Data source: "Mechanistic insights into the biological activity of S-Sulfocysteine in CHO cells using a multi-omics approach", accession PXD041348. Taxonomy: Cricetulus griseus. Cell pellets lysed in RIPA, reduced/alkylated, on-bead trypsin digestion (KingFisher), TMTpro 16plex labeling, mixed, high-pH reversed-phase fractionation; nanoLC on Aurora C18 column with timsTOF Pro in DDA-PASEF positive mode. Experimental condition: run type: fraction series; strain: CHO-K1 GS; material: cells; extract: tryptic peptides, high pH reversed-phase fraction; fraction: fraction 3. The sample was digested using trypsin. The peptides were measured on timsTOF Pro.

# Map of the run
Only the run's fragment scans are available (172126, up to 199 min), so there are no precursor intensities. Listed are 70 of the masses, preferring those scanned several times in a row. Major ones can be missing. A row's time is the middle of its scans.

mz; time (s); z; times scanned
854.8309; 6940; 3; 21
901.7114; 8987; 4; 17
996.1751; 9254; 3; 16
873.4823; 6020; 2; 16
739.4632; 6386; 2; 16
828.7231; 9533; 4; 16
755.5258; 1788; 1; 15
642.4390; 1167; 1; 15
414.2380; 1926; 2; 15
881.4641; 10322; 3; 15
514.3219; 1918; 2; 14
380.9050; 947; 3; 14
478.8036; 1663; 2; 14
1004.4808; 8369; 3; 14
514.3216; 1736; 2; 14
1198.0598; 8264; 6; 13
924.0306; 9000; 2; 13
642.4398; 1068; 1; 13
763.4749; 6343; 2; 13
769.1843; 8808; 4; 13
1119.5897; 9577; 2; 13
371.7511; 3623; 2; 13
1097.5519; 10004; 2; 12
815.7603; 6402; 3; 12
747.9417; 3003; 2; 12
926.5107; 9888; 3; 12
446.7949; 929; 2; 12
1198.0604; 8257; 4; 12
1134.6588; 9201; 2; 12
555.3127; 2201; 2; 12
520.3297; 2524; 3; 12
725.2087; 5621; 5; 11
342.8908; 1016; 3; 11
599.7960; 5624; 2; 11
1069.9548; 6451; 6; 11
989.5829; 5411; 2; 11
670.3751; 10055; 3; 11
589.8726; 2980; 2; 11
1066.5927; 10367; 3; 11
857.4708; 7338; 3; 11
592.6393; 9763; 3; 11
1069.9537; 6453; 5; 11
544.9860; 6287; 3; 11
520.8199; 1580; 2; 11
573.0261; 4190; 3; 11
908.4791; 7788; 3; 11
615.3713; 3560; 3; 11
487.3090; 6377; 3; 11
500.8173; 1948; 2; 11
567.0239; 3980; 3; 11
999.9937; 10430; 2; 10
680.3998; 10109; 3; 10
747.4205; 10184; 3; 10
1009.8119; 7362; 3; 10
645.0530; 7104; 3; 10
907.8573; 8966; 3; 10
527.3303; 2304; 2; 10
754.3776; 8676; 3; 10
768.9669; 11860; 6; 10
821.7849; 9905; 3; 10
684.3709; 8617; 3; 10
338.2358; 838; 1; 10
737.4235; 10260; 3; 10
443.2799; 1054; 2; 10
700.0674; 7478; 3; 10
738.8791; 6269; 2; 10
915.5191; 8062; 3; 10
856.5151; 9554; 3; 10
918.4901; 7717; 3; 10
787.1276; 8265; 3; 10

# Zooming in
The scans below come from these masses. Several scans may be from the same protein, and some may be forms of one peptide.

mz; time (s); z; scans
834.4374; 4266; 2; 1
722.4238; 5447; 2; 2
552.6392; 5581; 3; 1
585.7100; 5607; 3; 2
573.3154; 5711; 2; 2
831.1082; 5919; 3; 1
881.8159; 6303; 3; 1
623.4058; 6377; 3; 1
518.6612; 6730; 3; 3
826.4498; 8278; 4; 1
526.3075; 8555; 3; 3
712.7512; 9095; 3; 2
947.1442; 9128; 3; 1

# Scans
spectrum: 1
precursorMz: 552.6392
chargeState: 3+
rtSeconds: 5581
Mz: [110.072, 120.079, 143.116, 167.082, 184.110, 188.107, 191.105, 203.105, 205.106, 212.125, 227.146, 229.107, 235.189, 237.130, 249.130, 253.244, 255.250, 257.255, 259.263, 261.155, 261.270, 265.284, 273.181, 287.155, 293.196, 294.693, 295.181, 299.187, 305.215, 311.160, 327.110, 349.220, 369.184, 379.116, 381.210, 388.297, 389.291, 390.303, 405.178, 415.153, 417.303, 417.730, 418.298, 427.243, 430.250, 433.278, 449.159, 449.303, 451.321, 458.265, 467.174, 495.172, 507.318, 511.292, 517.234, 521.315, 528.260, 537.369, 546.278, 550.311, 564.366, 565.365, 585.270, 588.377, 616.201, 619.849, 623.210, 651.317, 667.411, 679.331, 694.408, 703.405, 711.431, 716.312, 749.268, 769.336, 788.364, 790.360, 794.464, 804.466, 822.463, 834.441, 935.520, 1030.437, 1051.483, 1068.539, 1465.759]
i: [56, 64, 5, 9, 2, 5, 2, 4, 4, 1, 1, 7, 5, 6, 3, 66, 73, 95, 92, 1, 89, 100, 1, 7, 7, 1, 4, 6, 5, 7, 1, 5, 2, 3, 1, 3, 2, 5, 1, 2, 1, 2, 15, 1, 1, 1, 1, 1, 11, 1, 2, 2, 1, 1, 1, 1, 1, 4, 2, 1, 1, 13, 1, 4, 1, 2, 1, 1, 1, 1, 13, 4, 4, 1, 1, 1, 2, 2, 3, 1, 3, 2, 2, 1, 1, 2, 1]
Candidate peptides:
1. [+304.2071]-IFEQMDHK[+304.2071] (confidence 99%)
Source protein: Tight junction protein 2 (LOC107976993, A0A8C2MZK3)
Interpreted peaks:
451.32 → y1
588.38 → y2
294.69 → y2++
703.41 → y3
834.44 → y4
417.73 → y4++
546.28 → y6++
418.30 → b1
565.37 → b2
694.41 → b3
822.46 → b4
1068.54 → b6
804.47 → b4-H2O
390.30 → a1
537.37 → a2
405.18 → internal-FEQ
110.07 → imm. H
120.08 → imm. F
305.22 → whole tag

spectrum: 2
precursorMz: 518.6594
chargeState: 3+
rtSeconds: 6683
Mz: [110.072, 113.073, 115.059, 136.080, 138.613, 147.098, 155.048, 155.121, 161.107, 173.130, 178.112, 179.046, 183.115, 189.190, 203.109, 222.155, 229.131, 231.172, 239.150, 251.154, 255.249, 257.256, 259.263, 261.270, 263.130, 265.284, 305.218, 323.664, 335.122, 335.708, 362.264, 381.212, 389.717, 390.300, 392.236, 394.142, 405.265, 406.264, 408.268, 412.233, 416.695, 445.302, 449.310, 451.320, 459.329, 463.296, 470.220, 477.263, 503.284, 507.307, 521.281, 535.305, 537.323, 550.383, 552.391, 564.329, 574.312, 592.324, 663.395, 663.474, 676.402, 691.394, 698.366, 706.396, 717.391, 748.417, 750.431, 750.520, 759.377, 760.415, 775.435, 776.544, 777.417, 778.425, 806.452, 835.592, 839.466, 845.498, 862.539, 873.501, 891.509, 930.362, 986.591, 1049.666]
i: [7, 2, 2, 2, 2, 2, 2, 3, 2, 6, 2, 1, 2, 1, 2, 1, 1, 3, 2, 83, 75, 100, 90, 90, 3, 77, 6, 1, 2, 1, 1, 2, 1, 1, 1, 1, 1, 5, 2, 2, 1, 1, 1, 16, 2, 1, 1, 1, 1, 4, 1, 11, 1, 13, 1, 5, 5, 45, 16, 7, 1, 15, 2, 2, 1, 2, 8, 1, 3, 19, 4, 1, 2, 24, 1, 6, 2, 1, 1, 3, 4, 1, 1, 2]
Candidate peptides:
1. [+304.2071]-TEGVSLLVK[+304.2071] (confidence 90%)
Source protein: Large ribosomal subunit protein uL30 (Rpl7l1, G3HR61)
Interpreted peaks:
451.32 → y1
550.38 → y2
663.47 → y3
406.26 → b1
535.31 → b2
592.32 → b3
691.39 → b4
778.43 → b5
891.51 → b6
574.31 → b3-H2O
760.42 → b5-H2O
873.50 → b6-H2O
986.59 → b7-H2O
507.31 → a2
564.33 → a3
663.40 → a4
750.43 → a5

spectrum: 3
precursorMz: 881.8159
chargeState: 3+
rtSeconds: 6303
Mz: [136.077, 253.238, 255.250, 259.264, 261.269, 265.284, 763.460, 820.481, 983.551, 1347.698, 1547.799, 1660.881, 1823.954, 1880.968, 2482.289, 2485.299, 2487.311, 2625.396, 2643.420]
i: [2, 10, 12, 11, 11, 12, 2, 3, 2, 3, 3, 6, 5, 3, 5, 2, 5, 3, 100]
Candidate peptides:
1. [+304.2071]-TFLRPSPEDEAIYGPNTK[+304.2071] (confidence 90%)
Source protein: Tight junction protein 2 (LOC107976993, A0A8C2MZK3)
Interpreted peaks:
763.46 → y4
820.48 → y5
983.55 → y6
1547.80 → b11
1660.88 → b12
1823.95 → b13
1880.97 → b14
2643.42 → parent
136.08 → imm. Y

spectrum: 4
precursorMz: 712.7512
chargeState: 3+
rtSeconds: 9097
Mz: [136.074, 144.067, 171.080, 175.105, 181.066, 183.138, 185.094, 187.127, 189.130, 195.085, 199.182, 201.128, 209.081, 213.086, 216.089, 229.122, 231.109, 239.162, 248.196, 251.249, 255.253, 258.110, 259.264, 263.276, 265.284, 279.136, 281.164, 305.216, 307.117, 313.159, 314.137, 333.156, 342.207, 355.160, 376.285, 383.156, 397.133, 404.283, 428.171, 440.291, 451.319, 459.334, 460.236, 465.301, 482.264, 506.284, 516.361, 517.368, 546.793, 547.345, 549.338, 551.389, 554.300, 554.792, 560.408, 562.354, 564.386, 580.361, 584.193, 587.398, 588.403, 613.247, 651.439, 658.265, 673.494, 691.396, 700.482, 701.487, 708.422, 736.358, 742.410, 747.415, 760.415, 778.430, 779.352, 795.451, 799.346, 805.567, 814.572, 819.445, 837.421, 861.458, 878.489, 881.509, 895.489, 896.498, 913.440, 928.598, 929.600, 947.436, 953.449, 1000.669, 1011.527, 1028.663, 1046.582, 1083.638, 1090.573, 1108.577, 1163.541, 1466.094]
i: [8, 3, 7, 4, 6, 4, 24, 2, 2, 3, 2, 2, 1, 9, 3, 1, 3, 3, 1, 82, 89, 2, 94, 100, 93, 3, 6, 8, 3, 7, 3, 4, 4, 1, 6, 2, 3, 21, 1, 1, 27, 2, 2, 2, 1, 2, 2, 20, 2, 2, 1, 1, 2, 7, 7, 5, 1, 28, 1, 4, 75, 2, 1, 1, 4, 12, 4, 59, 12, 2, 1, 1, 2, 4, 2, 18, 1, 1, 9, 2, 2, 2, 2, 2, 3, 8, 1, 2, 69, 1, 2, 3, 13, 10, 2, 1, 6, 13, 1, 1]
Candidate peptides:
1. [+304.2071]-VLALLDVPDTSQEK[+304.2071] (confidence 99%)
Source protein: Golgi-resident adenosine 3',5'-bisphosphate 3'-phosphatase (Bpnt2, A0A9J7FEK6)
Interpreted peaks:
451.32 → y1
580.36 → y2
708.42 → y3
795.45 → y4
896.50 → y5
1011.53 → y6
1108.58 → y7
554.79 → y7++
404.28 → b1
517.37 → b2
588.40 → b3
701.49 → b4
814.57 → b5
929.60 → b6
1028.66 → b7
562.35 → y2-H2O
691.40 → y3-NH3
778.43 → y4-NH3
878.49 → y5-H2O
1090.57 → y7-H2O
376.29 → a1
560.41 → a3
673.49 → a4
1000.67 → a7
314.14 → internal-PDT
658.27 → internal-PDTSQE
305.22 → whole tag

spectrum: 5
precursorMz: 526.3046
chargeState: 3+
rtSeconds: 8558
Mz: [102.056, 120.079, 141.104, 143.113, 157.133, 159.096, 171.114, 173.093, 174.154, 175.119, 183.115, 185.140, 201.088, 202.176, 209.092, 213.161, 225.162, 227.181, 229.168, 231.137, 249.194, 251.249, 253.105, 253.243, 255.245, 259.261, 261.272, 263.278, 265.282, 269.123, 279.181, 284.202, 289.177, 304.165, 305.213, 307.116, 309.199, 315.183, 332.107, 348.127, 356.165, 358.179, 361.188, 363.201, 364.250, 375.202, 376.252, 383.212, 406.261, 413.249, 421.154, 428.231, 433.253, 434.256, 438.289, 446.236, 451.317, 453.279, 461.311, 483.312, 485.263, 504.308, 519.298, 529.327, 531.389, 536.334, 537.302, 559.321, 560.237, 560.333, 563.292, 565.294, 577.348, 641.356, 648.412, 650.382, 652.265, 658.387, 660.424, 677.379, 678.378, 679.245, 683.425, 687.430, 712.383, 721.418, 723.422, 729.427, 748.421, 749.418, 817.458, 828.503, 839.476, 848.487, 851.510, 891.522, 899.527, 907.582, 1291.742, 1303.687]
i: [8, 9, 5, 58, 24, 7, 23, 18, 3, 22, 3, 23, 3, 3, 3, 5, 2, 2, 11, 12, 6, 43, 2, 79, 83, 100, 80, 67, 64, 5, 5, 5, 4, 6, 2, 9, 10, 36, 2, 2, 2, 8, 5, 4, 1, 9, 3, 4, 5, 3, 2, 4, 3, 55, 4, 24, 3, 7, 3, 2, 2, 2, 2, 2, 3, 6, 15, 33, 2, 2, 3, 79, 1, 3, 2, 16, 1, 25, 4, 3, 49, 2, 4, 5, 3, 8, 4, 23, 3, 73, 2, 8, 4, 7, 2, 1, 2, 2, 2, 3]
Candidate peptides:
1. [+304.2071]-EMLAVAVLAAER (confidence 99%)
Source protein: Golgi-resident adenosine 3',5'-bisphosphate 3'-phosphatase (Bpnt2, A0A9J7FEK6)
Interpreted peaks:
175.12 → y1
304.17 → y2
375.20 → y3
446.24 → y4
559.32 → y5
658.39 → y6
729.43 → y7
828.50 → y8
899.53 → y9
434.26 → b1
565.29 → b2
678.38 → b3
749.42 → b4
848.49 → b5
428.23 → y4-H2O
641.36 → y6-NH3
406.26 → a1
537.30 → a2
650.38 → a3
102.06 → imm. E
305.21 → whole tag

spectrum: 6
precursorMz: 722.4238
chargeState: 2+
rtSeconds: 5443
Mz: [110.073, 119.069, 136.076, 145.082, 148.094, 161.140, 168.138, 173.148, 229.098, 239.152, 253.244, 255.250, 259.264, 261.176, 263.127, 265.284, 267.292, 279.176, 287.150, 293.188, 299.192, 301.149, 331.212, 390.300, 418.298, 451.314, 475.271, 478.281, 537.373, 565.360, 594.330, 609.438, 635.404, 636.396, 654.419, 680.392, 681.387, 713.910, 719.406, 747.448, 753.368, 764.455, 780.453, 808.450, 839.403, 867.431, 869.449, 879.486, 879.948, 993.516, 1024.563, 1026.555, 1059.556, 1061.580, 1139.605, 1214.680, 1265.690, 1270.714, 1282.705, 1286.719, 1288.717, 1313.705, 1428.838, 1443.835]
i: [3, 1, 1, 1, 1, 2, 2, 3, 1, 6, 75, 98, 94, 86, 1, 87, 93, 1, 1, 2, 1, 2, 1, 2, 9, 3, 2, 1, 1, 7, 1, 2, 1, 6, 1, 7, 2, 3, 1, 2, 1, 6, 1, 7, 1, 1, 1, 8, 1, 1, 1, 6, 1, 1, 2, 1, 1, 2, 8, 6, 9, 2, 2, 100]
Candidate peptides:
1. [+304.2071]-LFDQANK[+304.2071] (confidence 90%)
Source protein: Tight junction protein 2 (LOC107976993, A0A8C2MZK3)
Interpreted peaks:
451.31 → y1
636.40 → y3
764.46 → y4
1026.56 → y6
418.30 → b1
565.36 → b2
680.39 → b3
808.45 → b4
879.49 → b5
993.52 → b6
390.30 → a1
537.37 → a2
780.45 → a4
713.91 → parent-NH3++
1443.84 → parent

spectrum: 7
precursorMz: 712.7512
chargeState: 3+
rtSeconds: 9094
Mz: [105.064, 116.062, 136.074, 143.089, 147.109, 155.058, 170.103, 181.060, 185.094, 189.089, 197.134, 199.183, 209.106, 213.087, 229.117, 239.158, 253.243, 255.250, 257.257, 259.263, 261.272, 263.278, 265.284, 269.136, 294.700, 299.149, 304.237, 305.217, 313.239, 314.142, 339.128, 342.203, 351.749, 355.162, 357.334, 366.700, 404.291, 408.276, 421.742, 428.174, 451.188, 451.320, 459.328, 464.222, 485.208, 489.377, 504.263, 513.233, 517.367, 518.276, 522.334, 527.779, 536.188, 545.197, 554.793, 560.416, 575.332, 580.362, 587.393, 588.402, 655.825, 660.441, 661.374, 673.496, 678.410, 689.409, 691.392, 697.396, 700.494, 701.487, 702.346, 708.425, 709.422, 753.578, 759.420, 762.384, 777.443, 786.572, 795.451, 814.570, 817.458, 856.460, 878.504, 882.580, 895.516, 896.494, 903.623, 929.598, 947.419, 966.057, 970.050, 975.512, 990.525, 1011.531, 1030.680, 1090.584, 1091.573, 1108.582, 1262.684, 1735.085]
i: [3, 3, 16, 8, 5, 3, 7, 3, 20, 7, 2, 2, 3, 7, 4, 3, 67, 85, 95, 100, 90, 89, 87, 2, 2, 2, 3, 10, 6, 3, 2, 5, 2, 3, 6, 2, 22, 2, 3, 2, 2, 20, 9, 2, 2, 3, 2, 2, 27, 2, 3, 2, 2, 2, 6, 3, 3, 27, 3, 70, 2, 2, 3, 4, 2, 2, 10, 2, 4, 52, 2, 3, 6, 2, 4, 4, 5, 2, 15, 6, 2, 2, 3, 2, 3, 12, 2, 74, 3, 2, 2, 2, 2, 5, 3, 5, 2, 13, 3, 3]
Same precursor as scan 4 and at about the same time. The peaks in common include scan 4's y1, y2, y3, y4, y5, y6, y7 and y7++.
Candidate peptides:
1. [+304.2071]-VLALLDVPDTSQEK[+304.2071] (confidence 99%)
Source protein: Golgi-resident adenosine 3',5'-bisphosphate 3'-phosphatase (Bpnt2, A0A9J7FEK6)
Interpreted peaks:
451.32 → y1
580.36 → y2
708.43 → y3
795.45 → y4
896.49 → y5
1011.53 → y6
1108.58 → y7
554.79 → y7++
517.37 → b2
588.40 → b3
701.49 → b4
814.57 → b5
929.60 → b6
691.39 → y3-NH3
777.44 → y4-H2O
489.38 → a2
673.50 → a4
786.57 → a5
342.20 → internal-LLD

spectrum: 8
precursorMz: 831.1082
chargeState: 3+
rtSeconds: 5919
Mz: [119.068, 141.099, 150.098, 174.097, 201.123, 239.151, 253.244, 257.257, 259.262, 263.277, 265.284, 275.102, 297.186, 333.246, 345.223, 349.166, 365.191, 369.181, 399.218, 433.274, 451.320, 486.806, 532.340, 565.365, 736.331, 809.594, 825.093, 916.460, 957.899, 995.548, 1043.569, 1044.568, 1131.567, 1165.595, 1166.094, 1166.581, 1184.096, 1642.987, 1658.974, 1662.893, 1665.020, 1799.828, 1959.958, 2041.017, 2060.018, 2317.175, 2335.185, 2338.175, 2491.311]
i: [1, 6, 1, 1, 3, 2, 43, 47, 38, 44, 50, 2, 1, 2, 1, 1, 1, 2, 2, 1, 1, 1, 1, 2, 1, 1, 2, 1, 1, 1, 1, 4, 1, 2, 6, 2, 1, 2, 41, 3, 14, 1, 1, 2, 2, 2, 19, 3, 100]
Candidate peptides:
1. [+304.2071]-QVQGSEISSIDEFC[+57.0215]RK[+304.2071] (confidence 90%)
Source protein: Vacuolar protein sorting-associated protein 28 homolog (Vps28, G3HWL5)
Interpreted peaks:
451.32 → y1
1043.57 → y5
916.46 → y13++
1959.96 → y14
433.27 → b1
532.34 → b2
2041.02 → b15
825.09 → parent-H2O+++
2491.31 → parent

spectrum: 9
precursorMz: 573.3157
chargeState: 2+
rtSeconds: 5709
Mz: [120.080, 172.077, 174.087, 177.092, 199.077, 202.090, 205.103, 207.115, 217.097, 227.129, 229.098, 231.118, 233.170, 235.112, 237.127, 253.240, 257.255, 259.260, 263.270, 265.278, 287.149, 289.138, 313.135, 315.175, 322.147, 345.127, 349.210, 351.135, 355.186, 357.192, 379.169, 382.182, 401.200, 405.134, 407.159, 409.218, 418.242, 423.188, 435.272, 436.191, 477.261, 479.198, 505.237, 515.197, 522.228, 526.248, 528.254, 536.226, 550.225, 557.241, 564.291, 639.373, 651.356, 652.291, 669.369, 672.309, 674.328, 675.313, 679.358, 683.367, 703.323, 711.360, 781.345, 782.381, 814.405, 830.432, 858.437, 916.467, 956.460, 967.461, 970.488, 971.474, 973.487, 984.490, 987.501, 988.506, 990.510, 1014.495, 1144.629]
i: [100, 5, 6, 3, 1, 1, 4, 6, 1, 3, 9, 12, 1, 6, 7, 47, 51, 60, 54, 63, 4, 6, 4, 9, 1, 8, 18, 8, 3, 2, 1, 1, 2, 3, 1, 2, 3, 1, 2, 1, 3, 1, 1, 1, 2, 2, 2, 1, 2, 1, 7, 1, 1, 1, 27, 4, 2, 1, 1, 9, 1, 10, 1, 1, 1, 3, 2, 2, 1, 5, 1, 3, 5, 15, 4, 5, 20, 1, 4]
Candidate peptides: not identified

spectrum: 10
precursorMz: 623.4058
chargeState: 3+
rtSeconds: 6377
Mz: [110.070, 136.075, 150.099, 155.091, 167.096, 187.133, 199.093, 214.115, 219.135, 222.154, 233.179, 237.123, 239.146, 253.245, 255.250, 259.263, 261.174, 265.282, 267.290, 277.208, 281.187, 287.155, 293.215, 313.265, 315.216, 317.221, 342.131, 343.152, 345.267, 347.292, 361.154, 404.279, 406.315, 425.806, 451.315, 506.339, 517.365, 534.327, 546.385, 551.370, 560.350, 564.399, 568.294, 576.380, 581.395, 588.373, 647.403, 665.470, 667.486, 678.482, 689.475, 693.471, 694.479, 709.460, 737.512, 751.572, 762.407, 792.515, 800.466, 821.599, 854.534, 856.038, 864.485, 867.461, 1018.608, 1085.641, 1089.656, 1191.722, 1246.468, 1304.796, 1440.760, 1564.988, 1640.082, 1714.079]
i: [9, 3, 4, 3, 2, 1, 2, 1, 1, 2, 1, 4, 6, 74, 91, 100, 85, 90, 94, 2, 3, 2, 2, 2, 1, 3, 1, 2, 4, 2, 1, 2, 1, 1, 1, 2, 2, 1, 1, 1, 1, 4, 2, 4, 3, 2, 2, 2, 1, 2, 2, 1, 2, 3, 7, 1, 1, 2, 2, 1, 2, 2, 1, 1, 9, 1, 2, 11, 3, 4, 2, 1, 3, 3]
Candidate peptides:
1. [+304.2071]-K[+304.2071]IPEDILK[+304.2071] (confidence 90%)
Source protein: Golgi-resident adenosine 3',5'-bisphosphate 3'-phosphatase (Bpnt2, A0A9J7FEK6)
Interpreted peaks:
451.32 → y1
564.40 → y2
792.52 → y4
1018.61 → y6
737.51 → b1
425.81 → b2++
1191.72 → b5
1304.80 → b6
709.46 → b7++

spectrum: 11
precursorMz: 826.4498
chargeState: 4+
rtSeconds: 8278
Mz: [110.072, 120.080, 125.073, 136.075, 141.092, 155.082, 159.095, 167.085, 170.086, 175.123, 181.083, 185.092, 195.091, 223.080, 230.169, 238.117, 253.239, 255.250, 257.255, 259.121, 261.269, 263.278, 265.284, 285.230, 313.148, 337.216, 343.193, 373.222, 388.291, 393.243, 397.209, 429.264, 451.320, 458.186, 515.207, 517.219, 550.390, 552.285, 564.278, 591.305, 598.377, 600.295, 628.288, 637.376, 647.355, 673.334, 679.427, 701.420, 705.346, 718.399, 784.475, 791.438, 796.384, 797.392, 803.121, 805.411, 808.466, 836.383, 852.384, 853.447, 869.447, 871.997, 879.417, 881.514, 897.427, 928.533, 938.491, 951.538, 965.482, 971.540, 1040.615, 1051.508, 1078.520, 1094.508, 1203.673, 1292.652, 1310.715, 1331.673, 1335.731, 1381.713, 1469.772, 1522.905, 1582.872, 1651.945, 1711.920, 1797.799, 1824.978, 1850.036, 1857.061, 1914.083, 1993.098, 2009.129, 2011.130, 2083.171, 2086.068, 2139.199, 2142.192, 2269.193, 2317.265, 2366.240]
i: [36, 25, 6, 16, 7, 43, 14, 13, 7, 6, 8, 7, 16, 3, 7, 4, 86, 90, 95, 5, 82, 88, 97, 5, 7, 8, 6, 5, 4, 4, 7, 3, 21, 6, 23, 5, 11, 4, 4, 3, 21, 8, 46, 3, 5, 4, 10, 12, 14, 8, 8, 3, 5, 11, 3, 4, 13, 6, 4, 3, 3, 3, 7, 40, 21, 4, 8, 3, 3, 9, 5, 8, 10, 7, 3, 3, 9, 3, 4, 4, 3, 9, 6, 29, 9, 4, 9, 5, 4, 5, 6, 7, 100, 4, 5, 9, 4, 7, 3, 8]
Candidate peptides:
1. [+42.0106]-MFHGIPATPGIGAPGNK[+304.2071]PELYEEVK[+304.2071] (confidence 99%)
Source protein: Vacuolar protein sorting-associated protein 28 homolog (Vps28, G3HWL5)
Interpreted peaks:
451.32 → y1
550.39 → y2
679.43 → y3
808.47 → y4
971.54 → y5
1310.72 → y8
872.00 → y9++
1857.06 → y10
1914.08 → y11
2011.13 → y12
2139.20 → y14
1203.67 → y17++
458.19 → b3
515.21 → b4
628.29 → b5
796.38 → b7
897.43 → b8
1051.51 → b10
1292.65 → b13
1993.10 → b17
791.44 → y4-NH3
647.36 → y8-NH3++
879.42 → b8-H2O
600.30 → a5
110.07 → imm. H
120.08 → imm. F
136.08 → imm. Y

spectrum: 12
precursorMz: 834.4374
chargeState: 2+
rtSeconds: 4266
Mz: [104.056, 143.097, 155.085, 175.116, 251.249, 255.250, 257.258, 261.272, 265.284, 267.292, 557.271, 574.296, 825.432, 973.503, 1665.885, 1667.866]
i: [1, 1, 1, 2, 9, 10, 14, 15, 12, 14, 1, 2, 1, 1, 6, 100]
Candidate peptides:
1. [+304.2071]-TSAMAASGIPGGSTR (confidence 60%)
Source protein: Tight junction protein 2 (LOC107976993, A0A8C2MZK3), if the peptide is right
Interpreted peaks:
175.12 → y1
574.30 → y6
973.50 → y11
557.27 → y6-NH3
825.43 → parent-H2O++
1667.87 → parent

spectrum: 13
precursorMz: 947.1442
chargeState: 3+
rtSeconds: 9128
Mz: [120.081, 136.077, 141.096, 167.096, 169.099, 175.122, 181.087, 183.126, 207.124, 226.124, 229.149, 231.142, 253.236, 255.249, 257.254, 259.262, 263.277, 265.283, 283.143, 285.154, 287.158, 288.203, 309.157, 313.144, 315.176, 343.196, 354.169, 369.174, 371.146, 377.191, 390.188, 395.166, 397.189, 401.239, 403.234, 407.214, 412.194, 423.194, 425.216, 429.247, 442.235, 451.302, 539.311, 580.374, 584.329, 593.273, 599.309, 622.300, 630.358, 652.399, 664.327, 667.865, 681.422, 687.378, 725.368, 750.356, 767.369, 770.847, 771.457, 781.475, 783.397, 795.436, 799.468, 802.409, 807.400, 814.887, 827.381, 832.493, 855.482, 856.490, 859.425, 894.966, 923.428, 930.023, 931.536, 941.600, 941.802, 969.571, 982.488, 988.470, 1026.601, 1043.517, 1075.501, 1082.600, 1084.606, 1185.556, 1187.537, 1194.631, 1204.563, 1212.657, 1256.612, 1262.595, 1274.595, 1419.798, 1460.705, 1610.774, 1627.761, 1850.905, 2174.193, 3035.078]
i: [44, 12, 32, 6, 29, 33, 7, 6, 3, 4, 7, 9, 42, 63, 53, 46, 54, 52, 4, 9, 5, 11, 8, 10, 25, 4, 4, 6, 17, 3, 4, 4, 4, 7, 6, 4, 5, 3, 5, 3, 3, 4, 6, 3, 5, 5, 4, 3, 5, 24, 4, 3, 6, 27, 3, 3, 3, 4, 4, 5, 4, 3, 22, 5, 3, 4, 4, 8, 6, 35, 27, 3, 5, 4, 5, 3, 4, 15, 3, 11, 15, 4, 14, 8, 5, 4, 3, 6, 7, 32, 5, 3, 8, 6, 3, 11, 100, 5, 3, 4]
Candidate peptides:
1. [+304.2071]-FSLFGLGGEPAGGAAQSEGDGGAVDLR (confidence 99%)
Source protein: Golgi-resident adenosine 3',5'-bisphosphate 3'-phosphatase (Bpnt2, A0A9J7FEK6)
Interpreted peaks:
175.12 → y1
288.20 → y2
403.23 → y3
630.36 → y6
687.38 → y7
802.41 → y8
859.43 → y9
988.47 → y10
1075.50 → y11
1274.60 → y13
1627.76 → y18
539.31 → b2
652.40 → b3
799.47 → b4
856.49 → b5
969.57 → b6
1026.60 → b7
1212.66 → b9
1185.56 → y12-H2O
593.27 → y12-H2O++
285.15 → internal-GLGG
425.22 → internal-PAGGAA
120.08 → imm. F

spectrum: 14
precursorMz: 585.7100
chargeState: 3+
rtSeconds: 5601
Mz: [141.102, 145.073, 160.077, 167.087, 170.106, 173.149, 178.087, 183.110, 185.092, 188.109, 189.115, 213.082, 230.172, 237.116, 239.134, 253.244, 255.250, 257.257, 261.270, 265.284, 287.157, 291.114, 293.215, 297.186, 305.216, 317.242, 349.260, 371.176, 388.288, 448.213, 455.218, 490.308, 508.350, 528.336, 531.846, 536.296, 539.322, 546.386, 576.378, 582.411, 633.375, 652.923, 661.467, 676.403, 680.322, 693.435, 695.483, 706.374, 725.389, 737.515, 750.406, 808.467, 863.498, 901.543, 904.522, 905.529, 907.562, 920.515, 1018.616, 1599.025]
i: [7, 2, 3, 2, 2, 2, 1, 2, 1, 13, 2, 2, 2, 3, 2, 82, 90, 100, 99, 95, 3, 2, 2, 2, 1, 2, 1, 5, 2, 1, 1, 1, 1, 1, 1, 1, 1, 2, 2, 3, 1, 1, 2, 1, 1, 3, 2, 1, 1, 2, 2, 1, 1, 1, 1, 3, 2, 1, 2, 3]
Candidate peptides:
1. [+304.2071]-K[+304.2071]LPDLEK[+304.2071] (confidence 55%)
Source protein: Golgi-resident adenosine 3',5'-bisphosphate 3'-phosphatase (Bpnt2, A0A9J7FEK6), if the peptide is right
Interpreted peaks:
693.44 → y3
808.47 → y4
905.53 → y5
1018.62 → y6
737.52 → b1
531.85 → b4++
305.22 → whole tag

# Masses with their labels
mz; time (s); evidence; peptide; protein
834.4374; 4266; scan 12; [+304.2071]-TSAMAASGIPGGSTR (uncertain); Tight junction protein 2 (A0A8C2MZK3), if the peptide is right
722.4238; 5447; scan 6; [+304.2071]-LFDQANK[+304.2071]; Tight junction protein 2 (A0A8C2MZK3)
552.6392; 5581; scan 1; [+304.2071]-IFEQMDHK[+304.2071]; Tight junction protein 2 (A0A8C2MZK3)
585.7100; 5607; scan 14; [+304.2071]-K[+304.2071]LPDLEK[+304.2071] (uncertain); Bpnt2, if the peptide is right
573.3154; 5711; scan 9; unknown; -
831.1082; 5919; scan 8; [+304.2071]-QVQGSEISSIDEFC[+57.0215]RK[+304.2071]; Vps28
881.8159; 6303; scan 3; [+304.2071]-TFLRPSPEDEAIYGPNTK[+304.2071]; Tight junction protein 2 (A0A8C2MZK3)
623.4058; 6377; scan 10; [+304.2071]-K[+304.2071]IPEDILK[+304.2071]; Bpnt2
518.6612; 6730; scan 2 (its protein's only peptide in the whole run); [+304.2071]-TEGVSLLVK[+304.2071]; Rpl7l1 (rests on one peptide)
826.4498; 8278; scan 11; [+42.0106]-MFHGIPATPGIGAPGNK[+304.2071]PELYEEVK[+304.2071]; Vps28
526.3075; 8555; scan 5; [+304.2071]-EMLAVAVLAAER; Bpnt2
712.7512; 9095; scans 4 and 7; [+304.2071]-VLALLDVPDTSQEK[+304.2071]; Bpnt2
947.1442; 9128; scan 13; [+304.2071]-FSLFGLGGEPAGGAAQSEGDGGAVDLR; Bpnt2

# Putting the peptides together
- Scans 1, 3 and 6: 3 peptides of Tight junction protein 2 (LOC107976993, A0A8C2MZK3). These scans cover residues 495-512, 840-846 and 1080-1087 of its 1184 residues. Scan 12 may belong here too.
- Scans 4, 5, 7, 10 and 13: 4 peptides of Golgi-resident adenosine 3',5'-bisphosphate 3'-phosphatase (Bpnt2, A0A9J7FEK6). These scans cover residues 36-74, 147-154 and 271-284 of its 357 residues. Scan 14 may belong here too.
- Scans 8 and 11: 2 peptides of Vacuolar protein sorting-associated protein 28 homolog (Vps28, G3HWL5). These scans cover residues 1-25 and 83-98 of its 221 residues.